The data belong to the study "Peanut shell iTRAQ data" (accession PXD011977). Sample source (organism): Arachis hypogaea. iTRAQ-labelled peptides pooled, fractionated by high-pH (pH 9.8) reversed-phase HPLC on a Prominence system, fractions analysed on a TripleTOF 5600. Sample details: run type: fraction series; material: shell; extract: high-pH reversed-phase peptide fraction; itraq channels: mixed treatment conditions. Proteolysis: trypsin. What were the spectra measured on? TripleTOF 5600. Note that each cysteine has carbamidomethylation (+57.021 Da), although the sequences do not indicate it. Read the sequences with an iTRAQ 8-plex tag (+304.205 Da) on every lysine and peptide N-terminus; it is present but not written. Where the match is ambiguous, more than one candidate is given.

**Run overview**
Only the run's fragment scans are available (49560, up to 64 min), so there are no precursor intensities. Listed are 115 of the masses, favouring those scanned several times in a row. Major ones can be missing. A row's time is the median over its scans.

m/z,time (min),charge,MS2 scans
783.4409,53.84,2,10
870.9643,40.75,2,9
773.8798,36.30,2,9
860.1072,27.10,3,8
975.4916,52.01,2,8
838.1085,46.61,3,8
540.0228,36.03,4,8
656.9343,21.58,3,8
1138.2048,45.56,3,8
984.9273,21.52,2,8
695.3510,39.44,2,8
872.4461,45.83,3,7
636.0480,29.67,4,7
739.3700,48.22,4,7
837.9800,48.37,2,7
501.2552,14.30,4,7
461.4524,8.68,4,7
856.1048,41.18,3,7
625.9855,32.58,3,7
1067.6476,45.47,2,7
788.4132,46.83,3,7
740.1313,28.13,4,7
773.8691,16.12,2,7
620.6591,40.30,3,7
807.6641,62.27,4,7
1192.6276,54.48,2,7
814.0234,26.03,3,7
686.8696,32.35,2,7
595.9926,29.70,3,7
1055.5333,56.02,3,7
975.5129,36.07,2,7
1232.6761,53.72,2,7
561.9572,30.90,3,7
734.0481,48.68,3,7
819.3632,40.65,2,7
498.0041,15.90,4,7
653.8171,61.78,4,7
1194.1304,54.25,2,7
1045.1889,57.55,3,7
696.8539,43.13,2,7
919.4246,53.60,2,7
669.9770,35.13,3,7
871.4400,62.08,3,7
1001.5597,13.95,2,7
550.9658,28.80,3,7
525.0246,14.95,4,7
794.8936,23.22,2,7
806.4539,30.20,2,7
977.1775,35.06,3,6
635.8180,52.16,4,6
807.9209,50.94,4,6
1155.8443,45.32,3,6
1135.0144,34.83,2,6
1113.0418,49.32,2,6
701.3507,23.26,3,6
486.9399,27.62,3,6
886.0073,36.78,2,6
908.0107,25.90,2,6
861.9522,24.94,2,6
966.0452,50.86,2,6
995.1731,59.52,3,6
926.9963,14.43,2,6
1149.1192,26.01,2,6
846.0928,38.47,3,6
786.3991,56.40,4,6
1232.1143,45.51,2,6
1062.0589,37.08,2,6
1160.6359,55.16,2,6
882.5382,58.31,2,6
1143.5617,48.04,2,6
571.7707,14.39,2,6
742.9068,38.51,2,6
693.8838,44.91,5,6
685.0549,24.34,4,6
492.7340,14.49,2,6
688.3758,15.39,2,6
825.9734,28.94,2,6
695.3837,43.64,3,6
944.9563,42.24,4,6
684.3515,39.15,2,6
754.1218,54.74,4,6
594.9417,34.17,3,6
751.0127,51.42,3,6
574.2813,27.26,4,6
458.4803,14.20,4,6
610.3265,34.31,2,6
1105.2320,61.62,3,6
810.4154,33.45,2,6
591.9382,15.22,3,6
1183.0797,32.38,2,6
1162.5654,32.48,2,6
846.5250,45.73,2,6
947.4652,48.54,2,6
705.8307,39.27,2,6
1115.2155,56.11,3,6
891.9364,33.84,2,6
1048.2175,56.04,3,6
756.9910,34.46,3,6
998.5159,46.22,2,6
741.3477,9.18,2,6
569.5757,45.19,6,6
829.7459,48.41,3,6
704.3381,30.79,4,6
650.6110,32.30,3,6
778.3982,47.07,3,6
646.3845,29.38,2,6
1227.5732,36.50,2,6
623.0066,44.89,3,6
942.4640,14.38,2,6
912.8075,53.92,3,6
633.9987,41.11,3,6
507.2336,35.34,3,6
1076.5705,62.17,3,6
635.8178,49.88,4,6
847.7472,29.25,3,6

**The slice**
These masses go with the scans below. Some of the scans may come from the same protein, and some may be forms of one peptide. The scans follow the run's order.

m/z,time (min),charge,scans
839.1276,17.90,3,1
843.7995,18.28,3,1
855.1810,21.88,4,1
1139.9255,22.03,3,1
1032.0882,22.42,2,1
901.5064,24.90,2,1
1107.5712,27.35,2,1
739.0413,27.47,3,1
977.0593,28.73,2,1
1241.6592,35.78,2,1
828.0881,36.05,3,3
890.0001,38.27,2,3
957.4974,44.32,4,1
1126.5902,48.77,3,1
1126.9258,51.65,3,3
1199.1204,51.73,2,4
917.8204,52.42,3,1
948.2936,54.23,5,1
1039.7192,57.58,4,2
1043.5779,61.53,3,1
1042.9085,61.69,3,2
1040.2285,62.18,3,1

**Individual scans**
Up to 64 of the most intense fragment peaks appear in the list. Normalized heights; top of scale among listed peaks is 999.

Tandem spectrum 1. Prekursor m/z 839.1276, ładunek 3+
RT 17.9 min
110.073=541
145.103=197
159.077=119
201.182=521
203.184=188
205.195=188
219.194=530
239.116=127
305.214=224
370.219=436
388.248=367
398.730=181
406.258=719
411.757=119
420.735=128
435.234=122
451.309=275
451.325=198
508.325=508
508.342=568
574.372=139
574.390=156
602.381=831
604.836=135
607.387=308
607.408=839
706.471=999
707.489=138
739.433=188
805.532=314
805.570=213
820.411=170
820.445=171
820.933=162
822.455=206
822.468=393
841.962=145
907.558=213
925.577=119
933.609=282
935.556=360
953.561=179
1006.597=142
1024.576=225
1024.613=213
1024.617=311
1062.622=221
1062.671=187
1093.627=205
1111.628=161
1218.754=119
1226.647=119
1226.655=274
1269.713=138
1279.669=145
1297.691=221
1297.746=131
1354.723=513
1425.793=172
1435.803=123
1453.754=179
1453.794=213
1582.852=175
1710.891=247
Peak identities: 706.471: y4, 607.408: y3, 602.381: b3, 406.258: b1, 508.342: y2, 110.073: imm H, 1354.723: b11, 370.219: b4^2+, 822.468: b5-18, 935.556: b6-18, 805.532: y5, 933.609: y7, 1226.655: b9, 1710.891: b15, 1024.576: b19-17^2+, 305.214: tag ion, 1062.622: y8, 1297.691: b10, 1024.613: b7, 1453.794: b12, 1093.627: b8-18, 451.325: y1, 739.433: b4, 953.561: b6, 1582.852: b13, 1425.793: a12, 820.445: b14^2+, 820.933: b14^2+ M+1, 1111.628: b8, 574.390: a3, 1279.669: b10-18, 1006.597: b7-18, 1269.713: a10, 604.836: b9-18^2+, 420.735: b5^2+, 239.116: int(HT), 1435.803: b12-18, 435.234: int(PVHT), 411.757: b5-18^2+, 159.077: int(AS), 1218.754: y10, 925.577: a6
ID: TPVHTIASN(+0.98)AGVEGAVVVGK - 98%
Source protein: a variant or close relative of Chaperonin CPN60-2 (Ahy_B09g098392, A0A444XRR7)

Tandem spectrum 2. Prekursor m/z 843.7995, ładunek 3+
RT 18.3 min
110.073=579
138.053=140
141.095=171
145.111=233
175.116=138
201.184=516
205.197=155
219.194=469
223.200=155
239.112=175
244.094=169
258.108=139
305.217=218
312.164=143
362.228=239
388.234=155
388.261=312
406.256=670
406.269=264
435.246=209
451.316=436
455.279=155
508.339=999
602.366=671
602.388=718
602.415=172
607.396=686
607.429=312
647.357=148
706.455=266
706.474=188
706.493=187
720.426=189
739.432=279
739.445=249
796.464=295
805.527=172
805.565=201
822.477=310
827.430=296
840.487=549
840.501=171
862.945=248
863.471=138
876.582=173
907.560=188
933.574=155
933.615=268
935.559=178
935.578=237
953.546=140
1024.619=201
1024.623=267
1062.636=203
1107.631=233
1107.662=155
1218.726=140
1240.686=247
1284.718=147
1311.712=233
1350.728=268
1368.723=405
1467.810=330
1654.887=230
Peak identities: 508.339: y2, 602.388: b3, 607.396: y3, 406.256: b1, 110.073: imm H, 840.487: b5, 451.316: y1, 1368.723: b11, 1467.810: b12, 822.477: b5-18, 827.430: b14^2+, 933.615: y7, 1350.728: b11-18, 739.445: b4, 862.945: b15^2+, 1240.686: b9, 1311.712: b10, 1107.631: b8-18, 1062.636: y8, 1024.619: b7, 706.474: y4, 935.559: b6-18, 239.112: int(HT), 876.582: y6, 805.527: y5, 244.094: int(N(+0.98)AG), 647.357: b10-18^2+, 953.546: b6, 1218.726: y10, 258.108: int(EGA)
ID: TPVHTIATN(+0.98)AGVEGAVVVGK - 98%
Source protein: Chaperonin CPN60-2 (Ahy_B09g098392, A0A444XRR7)

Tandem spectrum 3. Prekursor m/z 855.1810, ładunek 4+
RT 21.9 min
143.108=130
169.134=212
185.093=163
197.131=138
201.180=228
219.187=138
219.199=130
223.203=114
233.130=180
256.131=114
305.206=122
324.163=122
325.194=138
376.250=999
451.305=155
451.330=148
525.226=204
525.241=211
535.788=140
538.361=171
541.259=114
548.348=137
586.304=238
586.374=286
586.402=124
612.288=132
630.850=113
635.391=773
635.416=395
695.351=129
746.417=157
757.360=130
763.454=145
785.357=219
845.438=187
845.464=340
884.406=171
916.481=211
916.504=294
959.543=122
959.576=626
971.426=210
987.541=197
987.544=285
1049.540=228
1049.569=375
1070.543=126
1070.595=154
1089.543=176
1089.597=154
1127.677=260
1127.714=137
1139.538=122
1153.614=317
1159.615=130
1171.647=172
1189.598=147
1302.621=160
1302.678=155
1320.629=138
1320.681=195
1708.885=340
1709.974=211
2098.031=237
Peak identities: 376.250: b1, 635.391: y3, 959.576: y6, 1049.569: y17^2+, 845.464: b6, 916.504: b7, 586.374: b3, 1127.677: y8, 2098.031: y17, 169.134: int(PV-28), 525.226: int(PPESN), 987.541: b8, 1320.681: b11, 1171.647: b10-18, 538.361: y2, 185.093: int(SP), 746.417: y4-17, 1302.678: b11-18, 1070.595: b9-18, 451.330: y1, 1189.598: b10, 763.454: y4, 197.131: int(PV), 959.543: a8, 256.131: int(SPA), 541.259: int(PISGDA)
ID: APISGDAATTMPPESNPYVSPAPVQPSK - 90%
Source protein: GRAM domain-containing protein (Ahy_A08g038490, A0A445BTK8)

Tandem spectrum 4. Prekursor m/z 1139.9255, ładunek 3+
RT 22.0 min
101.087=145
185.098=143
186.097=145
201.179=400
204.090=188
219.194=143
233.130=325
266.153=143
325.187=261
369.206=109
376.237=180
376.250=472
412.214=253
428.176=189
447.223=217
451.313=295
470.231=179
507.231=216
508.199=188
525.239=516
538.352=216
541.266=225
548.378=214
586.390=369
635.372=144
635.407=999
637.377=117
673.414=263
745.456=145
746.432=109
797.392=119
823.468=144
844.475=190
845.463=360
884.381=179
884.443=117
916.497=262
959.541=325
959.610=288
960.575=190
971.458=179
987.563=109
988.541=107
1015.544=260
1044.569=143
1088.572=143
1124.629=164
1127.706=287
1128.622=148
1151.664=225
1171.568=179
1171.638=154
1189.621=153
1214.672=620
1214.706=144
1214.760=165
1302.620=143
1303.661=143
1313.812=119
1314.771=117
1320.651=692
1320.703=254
Same neutral mass as scan 3, at another charge and at about the same time. Shared peaks include scan 3's b1, b6, b7, b8, b10, b11 and y2.
Peak identities: 635.407: y3, 525.239: int(PPESN), 376.250: b1, 586.390: b3, 845.463: b6, 959.541: a8, 451.313: y1, 959.610: y6, 1127.706: y8, 673.414: b4, 916.497: b7, 325.187: int(PVQ), 1320.703: b11, 412.214: int(VQPS), 541.266: int(PISGDA), 447.223: int(PYVS), 538.352: y2, 844.475: y13^2+, 428.176: int(PESN), 470.231: int(PISGD), 1171.638: b10-18, 1189.621: b10, 745.456: y4-18, 1214.706: y9, 266.153: int(PAP), 1088.572: b9, 1302.620: b11-18, 1313.812: y10, 746.432: y4-17, 987.563: b8
ID: APISGDAATTMPPESNPYVSPAPVQPSK - 99%
Source protein: GRAM domain-containing protein (Ahy_A08g038490, A0A445BTK8)

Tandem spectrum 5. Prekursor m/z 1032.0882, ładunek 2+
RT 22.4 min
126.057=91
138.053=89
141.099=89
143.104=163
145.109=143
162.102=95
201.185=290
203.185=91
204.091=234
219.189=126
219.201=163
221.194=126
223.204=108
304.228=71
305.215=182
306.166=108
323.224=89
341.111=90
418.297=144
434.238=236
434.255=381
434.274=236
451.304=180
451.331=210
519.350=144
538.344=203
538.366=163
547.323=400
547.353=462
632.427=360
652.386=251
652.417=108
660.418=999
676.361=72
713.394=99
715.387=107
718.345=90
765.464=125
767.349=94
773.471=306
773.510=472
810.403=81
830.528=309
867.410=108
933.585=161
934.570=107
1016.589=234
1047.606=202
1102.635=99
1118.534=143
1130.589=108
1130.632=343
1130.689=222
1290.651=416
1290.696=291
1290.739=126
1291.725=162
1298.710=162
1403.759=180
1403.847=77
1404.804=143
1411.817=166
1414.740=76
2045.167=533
Peak identities: 660.418: b3, 773.510: b4, 547.353: b2, 434.255: b1, 632.427: a3, 1130.632: b8, 830.528: b5, 1290.696: y10, 652.386: y3, 1016.589: b7, 451.331: y1, 538.344: y2, 1047.606: y7, 305.215: tag ion, 1403.759: y11, 1411.817: b11, 1298.710: b10, 933.585: y6, 519.350: a2, 765.464: y4, 1102.635: a8
ID: ELIIGGENPALNSK - 99%
Source protein: 4-hydroxy-tetrahydrodipicolinate synthase (Ahy_B04g071744, A0A444ZLG2)

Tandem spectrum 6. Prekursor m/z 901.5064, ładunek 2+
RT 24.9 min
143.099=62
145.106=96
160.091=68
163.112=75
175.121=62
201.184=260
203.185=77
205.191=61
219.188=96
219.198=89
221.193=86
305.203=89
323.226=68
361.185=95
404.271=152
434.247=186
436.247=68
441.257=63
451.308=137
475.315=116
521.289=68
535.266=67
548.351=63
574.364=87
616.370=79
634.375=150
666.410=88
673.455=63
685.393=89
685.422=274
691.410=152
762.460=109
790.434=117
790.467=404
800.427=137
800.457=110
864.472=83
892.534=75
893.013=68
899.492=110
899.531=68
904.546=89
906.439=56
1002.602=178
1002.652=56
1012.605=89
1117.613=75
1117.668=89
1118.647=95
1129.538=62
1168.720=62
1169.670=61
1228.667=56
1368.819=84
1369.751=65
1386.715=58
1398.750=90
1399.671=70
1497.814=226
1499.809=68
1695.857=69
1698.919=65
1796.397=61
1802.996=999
Peak identities: 790.467: b5, 685.422: y3, 434.247: b1, 1002.602: b7, 691.410: b4, 634.375: b3, 451.308: y1, 800.457: y4, 1117.668: b8, 1012.605: y6, 1368.819: y10, 616.370: b3-18, 892.534: precursor-18^2+, 521.289: b2, 893.013: precursor-17^2+, 899.531: y5, 441.257: y5-18^2+, 1168.720: y8
ID: ESLGVIVN(+0.98)SFK - 99%
Source protein: Uncharacterized protein (Ahy_A09g045256, A0A445BLY8)

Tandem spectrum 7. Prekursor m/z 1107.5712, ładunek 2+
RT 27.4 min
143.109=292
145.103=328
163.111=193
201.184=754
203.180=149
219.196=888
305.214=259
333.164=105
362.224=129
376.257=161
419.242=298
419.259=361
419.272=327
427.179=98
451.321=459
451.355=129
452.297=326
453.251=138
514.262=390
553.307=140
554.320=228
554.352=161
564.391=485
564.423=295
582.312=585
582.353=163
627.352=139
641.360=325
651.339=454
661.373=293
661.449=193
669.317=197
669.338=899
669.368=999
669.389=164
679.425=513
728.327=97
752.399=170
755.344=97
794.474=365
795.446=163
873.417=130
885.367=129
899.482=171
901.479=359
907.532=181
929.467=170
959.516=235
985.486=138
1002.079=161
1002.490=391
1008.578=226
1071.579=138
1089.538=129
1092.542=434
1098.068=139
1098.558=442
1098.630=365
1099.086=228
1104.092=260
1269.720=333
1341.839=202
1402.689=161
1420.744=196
Peak identities: 669.338: b3, 582.312: b2, 679.425: y3, 564.391: y2, 451.321: y1, 651.339: b3-18, 1098.558: precursor-18^2+, 1092.542: b6, 794.474: y4, 419.259: b1, 901.479: a5, 641.360: a3, 305.214: tag ion, 554.320: a2, 1099.086: precursor-17^2+, 1008.578: y6, 1420.744: b9, 907.532: y5, 929.467: b5, 1402.689: b9-18, 553.307: y7-17^2+
ID: NYSPYYNTIDDLK - 99%
Source protein: Keratin, type I cytoskeletal 9 (KRT9, P35527, Homo sapiens) (or a close relative), a common contaminant

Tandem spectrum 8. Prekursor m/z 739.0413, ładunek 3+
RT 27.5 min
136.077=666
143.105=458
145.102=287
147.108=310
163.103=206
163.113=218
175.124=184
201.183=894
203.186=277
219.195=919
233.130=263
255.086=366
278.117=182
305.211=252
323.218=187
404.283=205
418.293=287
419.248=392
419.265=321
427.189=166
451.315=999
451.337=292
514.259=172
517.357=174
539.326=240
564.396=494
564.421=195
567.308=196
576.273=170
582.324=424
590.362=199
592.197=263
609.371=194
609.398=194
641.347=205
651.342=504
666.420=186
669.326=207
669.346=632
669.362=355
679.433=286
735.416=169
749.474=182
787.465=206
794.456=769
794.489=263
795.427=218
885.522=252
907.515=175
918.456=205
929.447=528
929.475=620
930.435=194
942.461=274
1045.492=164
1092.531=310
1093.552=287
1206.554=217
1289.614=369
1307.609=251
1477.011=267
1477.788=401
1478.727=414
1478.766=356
Peak identities: 451.315: y1, 794.456: y4, 136.077: imm Y, 669.346: b3, 929.475: b5, 651.342: b3-18, 564.396: y2, 582.324: b2, 419.248: b1, 1289.614: b8-18, 1092.531: b6, 1093.552: b6 M+1, 679.433: y3, 305.211: tag ion, 1307.609: b8, 1206.554: b7, 641.347: a3, 907.515: y5
ID: NYSPYYNTIDDLK selected as M+1 - 98%
Source protein: Keratin, type I cytoskeletal 9 (KRT9, P35527, Homo sapiens) (or a close relative), a common contaminant

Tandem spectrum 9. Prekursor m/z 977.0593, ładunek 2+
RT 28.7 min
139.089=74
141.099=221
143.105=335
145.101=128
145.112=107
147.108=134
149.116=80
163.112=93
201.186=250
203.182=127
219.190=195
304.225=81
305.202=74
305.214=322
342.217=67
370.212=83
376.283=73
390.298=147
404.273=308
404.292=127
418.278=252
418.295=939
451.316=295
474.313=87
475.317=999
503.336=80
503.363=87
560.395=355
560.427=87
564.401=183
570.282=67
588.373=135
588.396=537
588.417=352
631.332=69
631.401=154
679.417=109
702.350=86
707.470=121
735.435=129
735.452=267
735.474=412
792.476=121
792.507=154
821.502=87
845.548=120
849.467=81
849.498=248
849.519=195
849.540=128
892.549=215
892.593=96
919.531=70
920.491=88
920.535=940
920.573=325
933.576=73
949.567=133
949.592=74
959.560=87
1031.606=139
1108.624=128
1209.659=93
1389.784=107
Peak identities: 305.214: tag ion, 404.273: b1, 451.316: y1, 564.401: y2, 631.401: b3, 1031.606: b7, 1108.624: y8, 845.548: b5, 679.417: y3, 1389.784: b11, 1209.659: y9, 503.363: b2, 821.502: y5, 376.283: a1
ID: VVQLTGETAADLK - 99%
Source protein: RNA helicase (Ahy_A02g005841, A0A445E8L3)

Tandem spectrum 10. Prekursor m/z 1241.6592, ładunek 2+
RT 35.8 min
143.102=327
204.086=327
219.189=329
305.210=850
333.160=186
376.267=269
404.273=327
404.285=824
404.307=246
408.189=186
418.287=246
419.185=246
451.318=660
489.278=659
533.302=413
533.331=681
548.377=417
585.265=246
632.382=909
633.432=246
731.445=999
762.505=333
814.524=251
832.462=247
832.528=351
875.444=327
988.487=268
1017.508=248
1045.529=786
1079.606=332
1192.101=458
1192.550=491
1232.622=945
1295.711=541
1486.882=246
Peak identities: 731.445: b4, 1232.622: precursor-18^2+, 632.382: b3, 305.210: tag ion, 404.285: b1, 1045.529: y10, 533.331: b2, 489.278: y4, 1295.711: y12, 832.528: b5, 988.487: y9, 814.524: b5-18
ID: VEVVTPEEHLGDVIGDLNSR - 90%
Source protein: Elongation factor G, chloroplastic (Ahy_B01g053859, A0A445ASQ8)

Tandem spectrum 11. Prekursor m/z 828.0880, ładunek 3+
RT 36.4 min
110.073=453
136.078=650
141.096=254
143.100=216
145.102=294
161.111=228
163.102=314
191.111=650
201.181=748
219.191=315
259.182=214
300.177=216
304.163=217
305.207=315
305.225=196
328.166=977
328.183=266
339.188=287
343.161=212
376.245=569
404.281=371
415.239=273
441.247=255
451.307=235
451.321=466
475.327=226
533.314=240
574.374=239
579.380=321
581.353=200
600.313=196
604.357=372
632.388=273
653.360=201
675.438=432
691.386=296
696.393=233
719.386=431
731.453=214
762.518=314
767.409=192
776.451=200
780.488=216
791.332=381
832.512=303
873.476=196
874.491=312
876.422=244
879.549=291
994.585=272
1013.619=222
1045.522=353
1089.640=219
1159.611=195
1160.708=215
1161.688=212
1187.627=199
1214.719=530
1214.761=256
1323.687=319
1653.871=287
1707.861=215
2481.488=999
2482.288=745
Same neutral mass as scan 10, at another charge. Recurring here: scan 10's b1, b3, b4, b5 and y10.
Peak identities: 2482.288: precursor, 110.073: imm H, 719.386: b10^2+, 404.281: b1, 1045.522: y10, 305.207: tag ion, 832.512: b5, 632.388: b3, 876.422: y16^2+, 533.314: b2, 731.453: b4, 1187.627: b8, 873.476: y8
ID: VEVVTPEEHLGDVIGDLNSR - 90%
Source protein: Elongation factor G, chloroplastic (Ahy_B01g053859, A0A445ASQ8)

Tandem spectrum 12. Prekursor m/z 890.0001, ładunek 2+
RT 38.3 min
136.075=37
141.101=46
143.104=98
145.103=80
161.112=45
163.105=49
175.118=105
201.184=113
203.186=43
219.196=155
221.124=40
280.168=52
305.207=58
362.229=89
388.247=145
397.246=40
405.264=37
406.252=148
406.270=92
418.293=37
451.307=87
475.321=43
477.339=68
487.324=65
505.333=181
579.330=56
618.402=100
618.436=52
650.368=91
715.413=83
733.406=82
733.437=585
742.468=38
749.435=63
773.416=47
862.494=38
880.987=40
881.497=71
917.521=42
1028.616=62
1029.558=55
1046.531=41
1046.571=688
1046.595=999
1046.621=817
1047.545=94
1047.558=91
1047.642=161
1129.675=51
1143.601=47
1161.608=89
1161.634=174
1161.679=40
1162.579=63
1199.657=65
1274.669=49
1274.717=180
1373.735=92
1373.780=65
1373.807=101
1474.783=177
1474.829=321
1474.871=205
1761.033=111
Peak identities: 1046.595: y10, 733.437: b4, 505.333: b2, 1274.717: y12, 1161.634: y11, 406.252: b1, 175.118: y1, 618.402: b3, 650.368: y6, 715.413: b4-18, 881.497: precursor-17^2+, 477.339: a2, 487.324: b2-18, 1373.780: y13, 749.435: y7, 1028.616: y10-18, 305.207: tag ion, 579.330: y5, 1029.558: y10-17, 1129.675: b8, 1143.601: y11-18, 917.521: b6, 880.987: precursor-18^2+, 397.246: int(PSLV), 862.494: y8
ID: TVIDPSLVAGFTVR - 99%
Source protein: ATP synthase delta chain (Ahy_B01g054294, A0A445ATN6)

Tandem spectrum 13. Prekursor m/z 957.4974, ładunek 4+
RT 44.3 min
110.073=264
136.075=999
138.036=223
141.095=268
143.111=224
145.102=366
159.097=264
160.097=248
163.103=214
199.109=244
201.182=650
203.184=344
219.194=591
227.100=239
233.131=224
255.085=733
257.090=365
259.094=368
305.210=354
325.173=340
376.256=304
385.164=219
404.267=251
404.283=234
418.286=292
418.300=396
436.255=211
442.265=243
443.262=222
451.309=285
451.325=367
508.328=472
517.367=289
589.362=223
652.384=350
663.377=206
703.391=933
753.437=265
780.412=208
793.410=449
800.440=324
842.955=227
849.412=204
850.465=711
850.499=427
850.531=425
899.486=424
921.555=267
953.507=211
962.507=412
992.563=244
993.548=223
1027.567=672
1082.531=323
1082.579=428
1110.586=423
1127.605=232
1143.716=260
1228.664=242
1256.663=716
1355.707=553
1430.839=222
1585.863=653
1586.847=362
Peak identities: 136.075: imm Y, 703.391: b3, 1256.663: b8, 1027.567: b6, 1585.863: b11-18, 1355.707: b9, 508.328: y2, 793.410: b11-18^2+, 850.499: y6, 899.486: b5, 1110.586: b7-18, 451.325: y1, 1586.847: b11-17, 305.210: tag ion, 652.384: y4, 800.440: b4, 921.555: y7, 753.437: y5, 110.073: imm H, 199.109: int(PT), 992.563: y8, 442.265: b1, 1228.664: a8, 842.955: b12-18^2+, 589.362: b2
ID: HFNPVQTQVFTVLYNSDDNVLVAAPTGSGK - 99%
Source protein: RNA helicase (Ahy_A02g005841, A0A445E8L3)

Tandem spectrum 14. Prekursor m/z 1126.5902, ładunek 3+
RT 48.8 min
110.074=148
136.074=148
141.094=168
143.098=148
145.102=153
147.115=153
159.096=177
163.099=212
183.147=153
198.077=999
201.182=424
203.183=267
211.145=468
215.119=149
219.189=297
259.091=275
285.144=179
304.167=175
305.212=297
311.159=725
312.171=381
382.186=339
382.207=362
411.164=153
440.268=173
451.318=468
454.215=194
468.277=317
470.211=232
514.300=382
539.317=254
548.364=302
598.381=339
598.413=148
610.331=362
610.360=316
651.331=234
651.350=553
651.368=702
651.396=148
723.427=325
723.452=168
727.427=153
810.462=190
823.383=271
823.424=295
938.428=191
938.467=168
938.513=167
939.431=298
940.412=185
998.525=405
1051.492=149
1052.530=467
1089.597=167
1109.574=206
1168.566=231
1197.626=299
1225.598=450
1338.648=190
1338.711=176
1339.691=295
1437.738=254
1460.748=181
Peak identities: 651.350: y5, 514.300: y4, 723.427: b4, 468.277: b1, 610.360: b3, 305.212: tag ion, 823.424: y7, 539.317: b2, 938.428: y8, 810.462: b5, 304.167: y2, 440.268: a1, 938.513: b6, 1051.492: y9, 136.074: imm Y
ID: YAAISQDNGLVPIVEPEILLDGDHPIER - 90%
Source protein: Fructose-bisphosphate aldolase (Ahy_B09g099913, A0A444XV97)

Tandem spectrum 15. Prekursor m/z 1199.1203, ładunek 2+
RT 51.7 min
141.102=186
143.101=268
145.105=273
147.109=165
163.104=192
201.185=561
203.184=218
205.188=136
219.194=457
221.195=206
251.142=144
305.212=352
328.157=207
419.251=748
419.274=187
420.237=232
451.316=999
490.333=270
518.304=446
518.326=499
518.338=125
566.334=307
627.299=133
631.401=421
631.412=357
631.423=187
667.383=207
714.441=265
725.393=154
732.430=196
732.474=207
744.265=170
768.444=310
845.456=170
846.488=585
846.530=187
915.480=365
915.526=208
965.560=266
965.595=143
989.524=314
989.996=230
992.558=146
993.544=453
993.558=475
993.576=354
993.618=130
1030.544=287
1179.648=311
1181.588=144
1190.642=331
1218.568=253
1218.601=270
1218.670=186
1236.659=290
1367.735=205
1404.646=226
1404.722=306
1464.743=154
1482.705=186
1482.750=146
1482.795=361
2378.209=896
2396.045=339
Peak identities: 451.316: y1, 419.251: b1, 846.488: b5, 518.326: b2, 631.412: b3, 993.576: b6, 305.212: tag ion, 1190.642: precursor-17^2+, 1179.648: b7, 768.444: y4, 566.334: y2, 1236.659: b8, 1030.544: y6, 490.333: a2, 1218.601: y8, 714.441: b4-18, 989.996: y14^2+, 1404.646: y9, 915.526: y5, 667.383: y3, 732.474: b4, 1367.735: b9, 1218.670: b8-18, 1464.743: b10-18, 1482.750: b10
ID: NVLTNFWGMDFTTDK - 99%
Source protein: Small ribosomal subunit protein eS1 (Ahy_B04g069428, A0A444ZCL6)

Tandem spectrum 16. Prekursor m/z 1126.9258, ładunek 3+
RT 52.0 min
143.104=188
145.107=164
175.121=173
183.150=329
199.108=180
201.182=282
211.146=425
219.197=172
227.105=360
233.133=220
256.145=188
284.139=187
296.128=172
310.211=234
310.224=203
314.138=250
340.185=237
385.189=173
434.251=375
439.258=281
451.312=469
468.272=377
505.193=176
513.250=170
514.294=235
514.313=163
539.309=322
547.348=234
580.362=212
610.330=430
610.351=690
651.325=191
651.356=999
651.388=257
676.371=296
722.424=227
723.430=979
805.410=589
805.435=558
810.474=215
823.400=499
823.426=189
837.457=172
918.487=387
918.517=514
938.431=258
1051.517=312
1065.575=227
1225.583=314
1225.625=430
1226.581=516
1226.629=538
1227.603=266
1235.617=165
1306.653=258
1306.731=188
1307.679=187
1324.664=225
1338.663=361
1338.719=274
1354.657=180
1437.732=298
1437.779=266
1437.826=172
Compared with scan 14, this peptide measures about 1.01 Da heavier. The peaks in common include that scan's b1, b2, b3, b4, b5, y4, y5 and y8.
Peak identities: 651.356: y5, 723.430: b4, 610.351: b3, 805.410: y7-18, 823.400: y7, 468.272: b1, 1338.663: b10, 539.309: b2, 1225.583: b9, 1051.517: y9, 1437.732: b11, 439.258: int(PIVE), 938.431: y8, 340.185: int(PEI), 514.294: y4, 310.211: int(LVP), 810.474: b5, 175.121: y1
ID: YAAISQDN(+0.98)GLVPIVEPEILLDGDHPIER - 90%
Source protein: Fructose-bisphosphate aldolase (Ahy_B09g099913, A0A444XV97)

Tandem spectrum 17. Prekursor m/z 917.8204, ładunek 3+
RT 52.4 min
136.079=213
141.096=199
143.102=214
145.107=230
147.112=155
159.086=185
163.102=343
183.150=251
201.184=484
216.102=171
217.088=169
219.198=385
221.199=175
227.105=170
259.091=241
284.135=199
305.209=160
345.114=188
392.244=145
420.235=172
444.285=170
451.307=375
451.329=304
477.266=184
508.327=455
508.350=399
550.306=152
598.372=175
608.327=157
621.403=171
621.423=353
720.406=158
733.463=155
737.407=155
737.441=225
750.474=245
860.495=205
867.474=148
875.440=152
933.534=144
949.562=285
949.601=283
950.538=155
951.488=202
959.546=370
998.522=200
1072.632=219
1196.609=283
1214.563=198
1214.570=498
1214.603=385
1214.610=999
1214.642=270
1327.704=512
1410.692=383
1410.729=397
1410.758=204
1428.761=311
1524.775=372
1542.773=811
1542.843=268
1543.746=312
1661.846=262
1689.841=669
Peak identities: 1214.610: b8, 1542.773: b11, 1689.841: b12, 1327.704: b9, 508.350: y2, 1410.729: b10-18, 1524.775: b11-18, 621.423: y3, 1428.761: b10, 451.329: y1, 949.562: y6, 1196.609: b8-18, 750.474: y4, 737.441: b3, 860.495: y5-18, 998.522: b6, 216.102: int(TN), 217.088: int(TD), 305.209: tag ion, 720.406: b3-17, 733.463: y4-17, 550.306: b7^2+, 867.474: b4-17
ID: RFEFGGTDLTNFLAQELGK - 99%
Source protein: Actin-related protein 7 (Ahy_A08g040381, A0A445BZ10)

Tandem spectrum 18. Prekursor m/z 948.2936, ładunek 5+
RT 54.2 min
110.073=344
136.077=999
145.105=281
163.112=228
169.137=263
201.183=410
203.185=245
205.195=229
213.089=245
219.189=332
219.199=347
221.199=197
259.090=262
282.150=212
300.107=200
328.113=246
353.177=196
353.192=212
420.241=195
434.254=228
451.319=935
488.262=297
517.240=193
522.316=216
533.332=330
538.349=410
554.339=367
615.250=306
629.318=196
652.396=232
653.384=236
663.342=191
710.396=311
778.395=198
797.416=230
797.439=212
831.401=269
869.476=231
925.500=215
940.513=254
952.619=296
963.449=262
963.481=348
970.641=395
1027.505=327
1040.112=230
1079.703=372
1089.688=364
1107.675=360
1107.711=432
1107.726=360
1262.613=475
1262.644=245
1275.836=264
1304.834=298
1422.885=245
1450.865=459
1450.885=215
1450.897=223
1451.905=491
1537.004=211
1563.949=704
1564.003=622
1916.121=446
Peak identities: none
ID: unassigned

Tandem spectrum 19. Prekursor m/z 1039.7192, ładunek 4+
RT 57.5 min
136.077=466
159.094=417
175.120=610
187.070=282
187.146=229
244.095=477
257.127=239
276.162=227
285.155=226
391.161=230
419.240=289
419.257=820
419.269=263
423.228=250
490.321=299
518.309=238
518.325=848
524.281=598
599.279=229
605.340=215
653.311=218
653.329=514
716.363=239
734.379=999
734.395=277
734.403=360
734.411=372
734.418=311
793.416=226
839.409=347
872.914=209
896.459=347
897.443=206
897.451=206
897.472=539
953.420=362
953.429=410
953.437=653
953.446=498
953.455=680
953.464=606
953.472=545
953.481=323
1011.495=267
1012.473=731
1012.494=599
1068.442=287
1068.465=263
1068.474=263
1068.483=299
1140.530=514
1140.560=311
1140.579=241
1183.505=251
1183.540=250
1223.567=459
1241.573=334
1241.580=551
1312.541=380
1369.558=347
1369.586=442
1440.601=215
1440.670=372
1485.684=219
Peak identities: 518.325: b2, 419.257: b1, 175.120: y1, 1012.494: b6, 524.281: y4, 1241.580: b8, 897.472: b5, 653.329: y5, 953.446: y8, 244.095: int(DQ), 136.077: imm Y, 1223.567: b8-18, 159.094: imm W, 1312.541: y11, 839.409: y6, 1369.558: y12, 1140.560: b7, 490.321: a2, 187.070: int(AD), 734.395: b4, 1068.474: y9, 1183.505: y10, 423.228: y3, 257.127: int(AQG), 391.161: int(FDQ), 276.162: y2, 285.155: int(QGV), 1485.684: b10-18, 605.340: b3, 1440.601: y13
ID: NVSEYDQTFDQLAQGVADTTLDAGEDDGGWETFTR - 99%
Source protein: XS domain-containing protein (Ahy_A02g009291, A0A445EGM7)

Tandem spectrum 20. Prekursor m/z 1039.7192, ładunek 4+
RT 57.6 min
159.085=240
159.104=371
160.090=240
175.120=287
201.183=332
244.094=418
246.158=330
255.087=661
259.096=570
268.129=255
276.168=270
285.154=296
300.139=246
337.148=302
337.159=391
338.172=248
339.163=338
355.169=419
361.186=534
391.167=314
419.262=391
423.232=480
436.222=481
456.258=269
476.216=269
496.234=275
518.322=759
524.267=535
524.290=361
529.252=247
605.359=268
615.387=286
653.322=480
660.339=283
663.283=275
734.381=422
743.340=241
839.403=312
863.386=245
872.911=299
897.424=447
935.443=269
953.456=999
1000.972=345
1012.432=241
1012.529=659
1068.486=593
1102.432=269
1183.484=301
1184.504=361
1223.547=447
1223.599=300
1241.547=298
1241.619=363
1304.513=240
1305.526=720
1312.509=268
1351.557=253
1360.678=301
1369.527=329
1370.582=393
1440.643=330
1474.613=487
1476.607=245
Same precursor as scan 19 and at about the same time. The peaks in common include that scan's y2, y3, y4, y5, y6, y8, y9 and y10.
Peak identities: 953.456: y8, 518.322: b2, 1012.529: b6, 1068.486: y9, 423.232: y3, 653.322: y5, 734.381: b4, 244.094: int(DAG), 419.262: b1, 1241.619: b8, 524.290: y4, 1184.504: y10 M+1, 1440.643: y13, 1369.527: y12, 391.167: int(FDQ), 839.403: y6, 1183.484: y10, 1223.599: b8-18, 285.154: int(QGV), 175.120: y1, 276.168: y2, 935.443: y8-18, 605.359: b3, 1312.509: y11, 1351.557: y12-18
ID: NVSEYDQTFDQLAQGVADTTLDAGEDDGGWETFTR - 99%
Source protein: XS domain-containing protein (Ahy_A02g009291, A0A445EGM7)

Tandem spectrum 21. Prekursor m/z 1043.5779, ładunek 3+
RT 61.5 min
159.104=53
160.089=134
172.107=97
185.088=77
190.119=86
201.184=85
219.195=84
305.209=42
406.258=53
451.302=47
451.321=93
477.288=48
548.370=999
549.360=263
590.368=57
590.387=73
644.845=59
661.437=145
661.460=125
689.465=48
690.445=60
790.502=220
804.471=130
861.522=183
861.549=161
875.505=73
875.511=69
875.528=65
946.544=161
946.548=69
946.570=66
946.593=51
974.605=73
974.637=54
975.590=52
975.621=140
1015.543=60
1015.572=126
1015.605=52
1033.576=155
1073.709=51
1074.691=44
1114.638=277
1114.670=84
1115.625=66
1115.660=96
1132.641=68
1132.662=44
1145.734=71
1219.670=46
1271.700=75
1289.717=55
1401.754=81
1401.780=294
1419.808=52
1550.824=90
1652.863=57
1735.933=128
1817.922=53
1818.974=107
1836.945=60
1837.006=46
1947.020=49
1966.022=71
Peak identities: 548.370: y2, 1401.780: b12-18, 1114.638: b9-18, 790.502: y4, 946.544: y15-18^2+, 1033.576: b8, 804.471: b5, 1015.572: b8-18, 661.460: y3, 1115.660: b9-18 M+1, 451.321: y1, 1550.824: b13, 590.387: b3, 875.511: b6, 946.548: b7, 1115.625: b9-18 M+1, 406.258: b1, 1419.808: b12, 477.288: b2, 689.465: b4, 1219.670: b10, 1132.662: b9, 305.209: tag ion
ID: TALVDAASVSSLMTTTEAVVSELPK - 99%
Source protein: Chaperonin CPN60-2 (Ahy_B09g098392, A0A444XRR7)

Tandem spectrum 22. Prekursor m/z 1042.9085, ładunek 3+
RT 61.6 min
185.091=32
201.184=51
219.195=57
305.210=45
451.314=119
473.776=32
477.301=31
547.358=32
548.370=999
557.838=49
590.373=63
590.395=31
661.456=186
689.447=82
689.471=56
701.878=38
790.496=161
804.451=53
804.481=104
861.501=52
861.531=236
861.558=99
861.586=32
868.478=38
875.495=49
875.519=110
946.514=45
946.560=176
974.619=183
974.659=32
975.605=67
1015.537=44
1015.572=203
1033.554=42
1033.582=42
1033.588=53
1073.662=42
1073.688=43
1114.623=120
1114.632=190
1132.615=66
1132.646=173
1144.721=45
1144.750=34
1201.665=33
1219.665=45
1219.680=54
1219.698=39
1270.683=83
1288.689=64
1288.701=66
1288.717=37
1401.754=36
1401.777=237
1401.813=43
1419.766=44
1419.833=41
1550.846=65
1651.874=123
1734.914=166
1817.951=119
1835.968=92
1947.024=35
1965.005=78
Peak identities: 548.370: y2, 1401.777: b12-18, 861.531: y5, 1015.572: b8-18, 1114.632: b9-18, 661.456: y3, 974.619: y6, 946.560: b7, 1132.646: b9, 1734.914: b15-18, 790.496: y4, 1651.874: b14, 451.314: y1, 875.519: b6, 804.481: b5, 1835.968: b16-18, 689.447: b4, 1965.005: b17-18, 1288.701: b11-18, 1550.846: b13, 590.373: b3, 1219.680: b10, 305.210: tag ion, 1219.665: y21^2+, 1144.721: y8, 1073.688: y7, 1033.582: b8, 1201.665: b10-18, 477.301: b2
ID: TALVDAASVSSLMTTTEAVIAELPK - 99%
Source protein: a variant or close relative of Chaperonin CPN60-2 (Ahy_B09g098392, A0A444XRR7)

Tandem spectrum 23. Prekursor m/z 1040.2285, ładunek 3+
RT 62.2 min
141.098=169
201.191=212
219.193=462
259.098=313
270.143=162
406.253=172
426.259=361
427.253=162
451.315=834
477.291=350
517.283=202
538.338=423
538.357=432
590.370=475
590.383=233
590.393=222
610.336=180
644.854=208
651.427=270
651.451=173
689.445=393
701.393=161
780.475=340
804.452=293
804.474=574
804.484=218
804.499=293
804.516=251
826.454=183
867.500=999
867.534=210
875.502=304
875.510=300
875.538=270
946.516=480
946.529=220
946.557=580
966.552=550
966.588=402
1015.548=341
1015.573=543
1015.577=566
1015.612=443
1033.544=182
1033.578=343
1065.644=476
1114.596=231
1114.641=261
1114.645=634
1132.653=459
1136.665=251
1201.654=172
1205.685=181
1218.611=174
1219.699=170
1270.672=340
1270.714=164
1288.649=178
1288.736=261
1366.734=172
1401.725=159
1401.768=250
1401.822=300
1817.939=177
Peak identities: 867.500: y5, 451.315: y1, 946.557: b7, 804.474: b5, 1015.573: b8-18, 1065.644: y7, 1132.653: b9, 538.357: y2, 966.588: y6, 689.445: b4, 477.291: b2, 1033.578: b8, 780.475: y4, 875.510: b6, 651.427: y3, 1114.641: b9-18, 1288.736: b11-18, 1136.665: y8, 1401.768: b12-18, 590.383: b3, 406.253: b1, 1201.654: b10-18, 1366.734: y10, 1219.699: b10
ID: TALVDAASVSSLMTTTEAVVSELSK - 99%
Source protein: a variant or close relative of Chaperonin CPN60-2 (Ahy_B09g098392, A0A444XRR7)

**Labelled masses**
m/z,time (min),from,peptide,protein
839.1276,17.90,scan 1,TPVHTIASN(+0.98)AGVEGAVVVGK,a variant or close relative of Chaperonin CPN60-2 (A0A444XRR7)
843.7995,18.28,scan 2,TPVHTIATN(+0.98)AGVEGAVVVGK,Chaperonin CPN60-2 (A0A444XRR7)
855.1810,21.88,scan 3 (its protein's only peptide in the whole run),APISGDAATTMPPESNPYVSPAPVQPSK,GRAM domain-containing protein (A0A445BTK8) (rests on one peptide)
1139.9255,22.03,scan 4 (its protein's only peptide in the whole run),APISGDAATTMPPESNPYVSPAPVQPSK,GRAM domain-containing protein (A0A445BTK8) (rests on one peptide)
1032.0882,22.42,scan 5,ELIIGGENPALNSK,4-hydroxy-tetrahydrodipicolinate synthase (A0A444ZLG2)
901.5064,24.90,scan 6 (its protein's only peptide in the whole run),ESLGVIVN(+0.98)SFK,Uncharacterized protein (A0A445BLY8) (rests on one peptide)
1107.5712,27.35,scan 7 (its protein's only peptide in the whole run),NYSPYYNTIDDLK,"KRT9 of Homo sapiens (or a close relative), a contaminant (rests on one peptide)"
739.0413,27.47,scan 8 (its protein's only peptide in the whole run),NYSPYYNTIDDLK selected as M+1,"KRT9 of Homo sapiens (or a close relative), a contaminant (rests on one peptide)"
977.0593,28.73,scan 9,VVQLTGETAADLK,RNA helicase (A0A445E8L3)
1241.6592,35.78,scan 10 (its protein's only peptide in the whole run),VEVVTPEEHLGDVIGDLNSR,"Elongation factor G, chloroplastic (A0A445ASQ8) (rests on one peptide)"
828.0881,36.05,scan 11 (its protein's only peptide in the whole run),VEVVTPEEHLGDVIGDLNSR,"Elongation factor G, chloroplastic (A0A445ASQ8) (rests on one peptide)"
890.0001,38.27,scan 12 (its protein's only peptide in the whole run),TVIDPSLVAGFTVR,ATP synthase delta chain (A0A445ATN6) (rests on one peptide)
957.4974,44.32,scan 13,HFNPVQTQVFTVLYNSDDNVLVAAPTGSGK,RNA helicase (A0A445E8L3)
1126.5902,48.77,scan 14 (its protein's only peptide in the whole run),YAAISQDNGLVPIVEPEILLDGDHPIER,Fructose-bisphosphate aldolase (A0A444XV97) (rests on one peptide)
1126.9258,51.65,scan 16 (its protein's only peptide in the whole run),YAAISQDN(+0.98)GLVPIVEPEILLDGDHPIER,Fructose-bisphosphate aldolase (A0A444XV97) (rests on one peptide)
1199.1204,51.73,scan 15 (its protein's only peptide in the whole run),NVLTNFWGMDFTTDK,Small ribosomal subunit protein eS1 (A0A444ZCL6) (rests on one peptide)
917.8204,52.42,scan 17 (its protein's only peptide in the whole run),RFEFGGTDLTNFLAQELGK,Actin-related protein 7 (A0A445BZ10) (rests on one peptide)
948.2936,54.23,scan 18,unlabelled,-
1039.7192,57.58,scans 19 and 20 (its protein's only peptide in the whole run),NVSEYDQTFDQLAQGVADTTLDAGEDDGGWETFTR,XS domain-containing protein (A0A445EGM7) (rests on one peptide)
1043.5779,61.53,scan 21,TALVDAASVSSLMTTTEAVVSELPK,Chaperonin CPN60-2 (A0A444XRR7)
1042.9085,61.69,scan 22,TALVDAASVSSLMTTTEAVIAELPK,a variant or close relative of Chaperonin CPN60-2 (A0A444XRR7)
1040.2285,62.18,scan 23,TALVDAASVSSLMTTTEAVVSELSK,a variant or close relative of Chaperonin CPN60-2 (A0A444XRR7)

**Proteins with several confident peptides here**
- Scans 1, 2, 21, 22 and 23: 5 peptides of Chaperonin CPN60-2 (Ahy_B09g098392, A0A444XRR7) or of its close relatives.
- Scans 9 and 13: 2 peptides of RNA helicase (Ahy_A02g005841, A0A445E8L3). These scans cover residues 1433-1462 and 1513-1525 of its 2252 residues.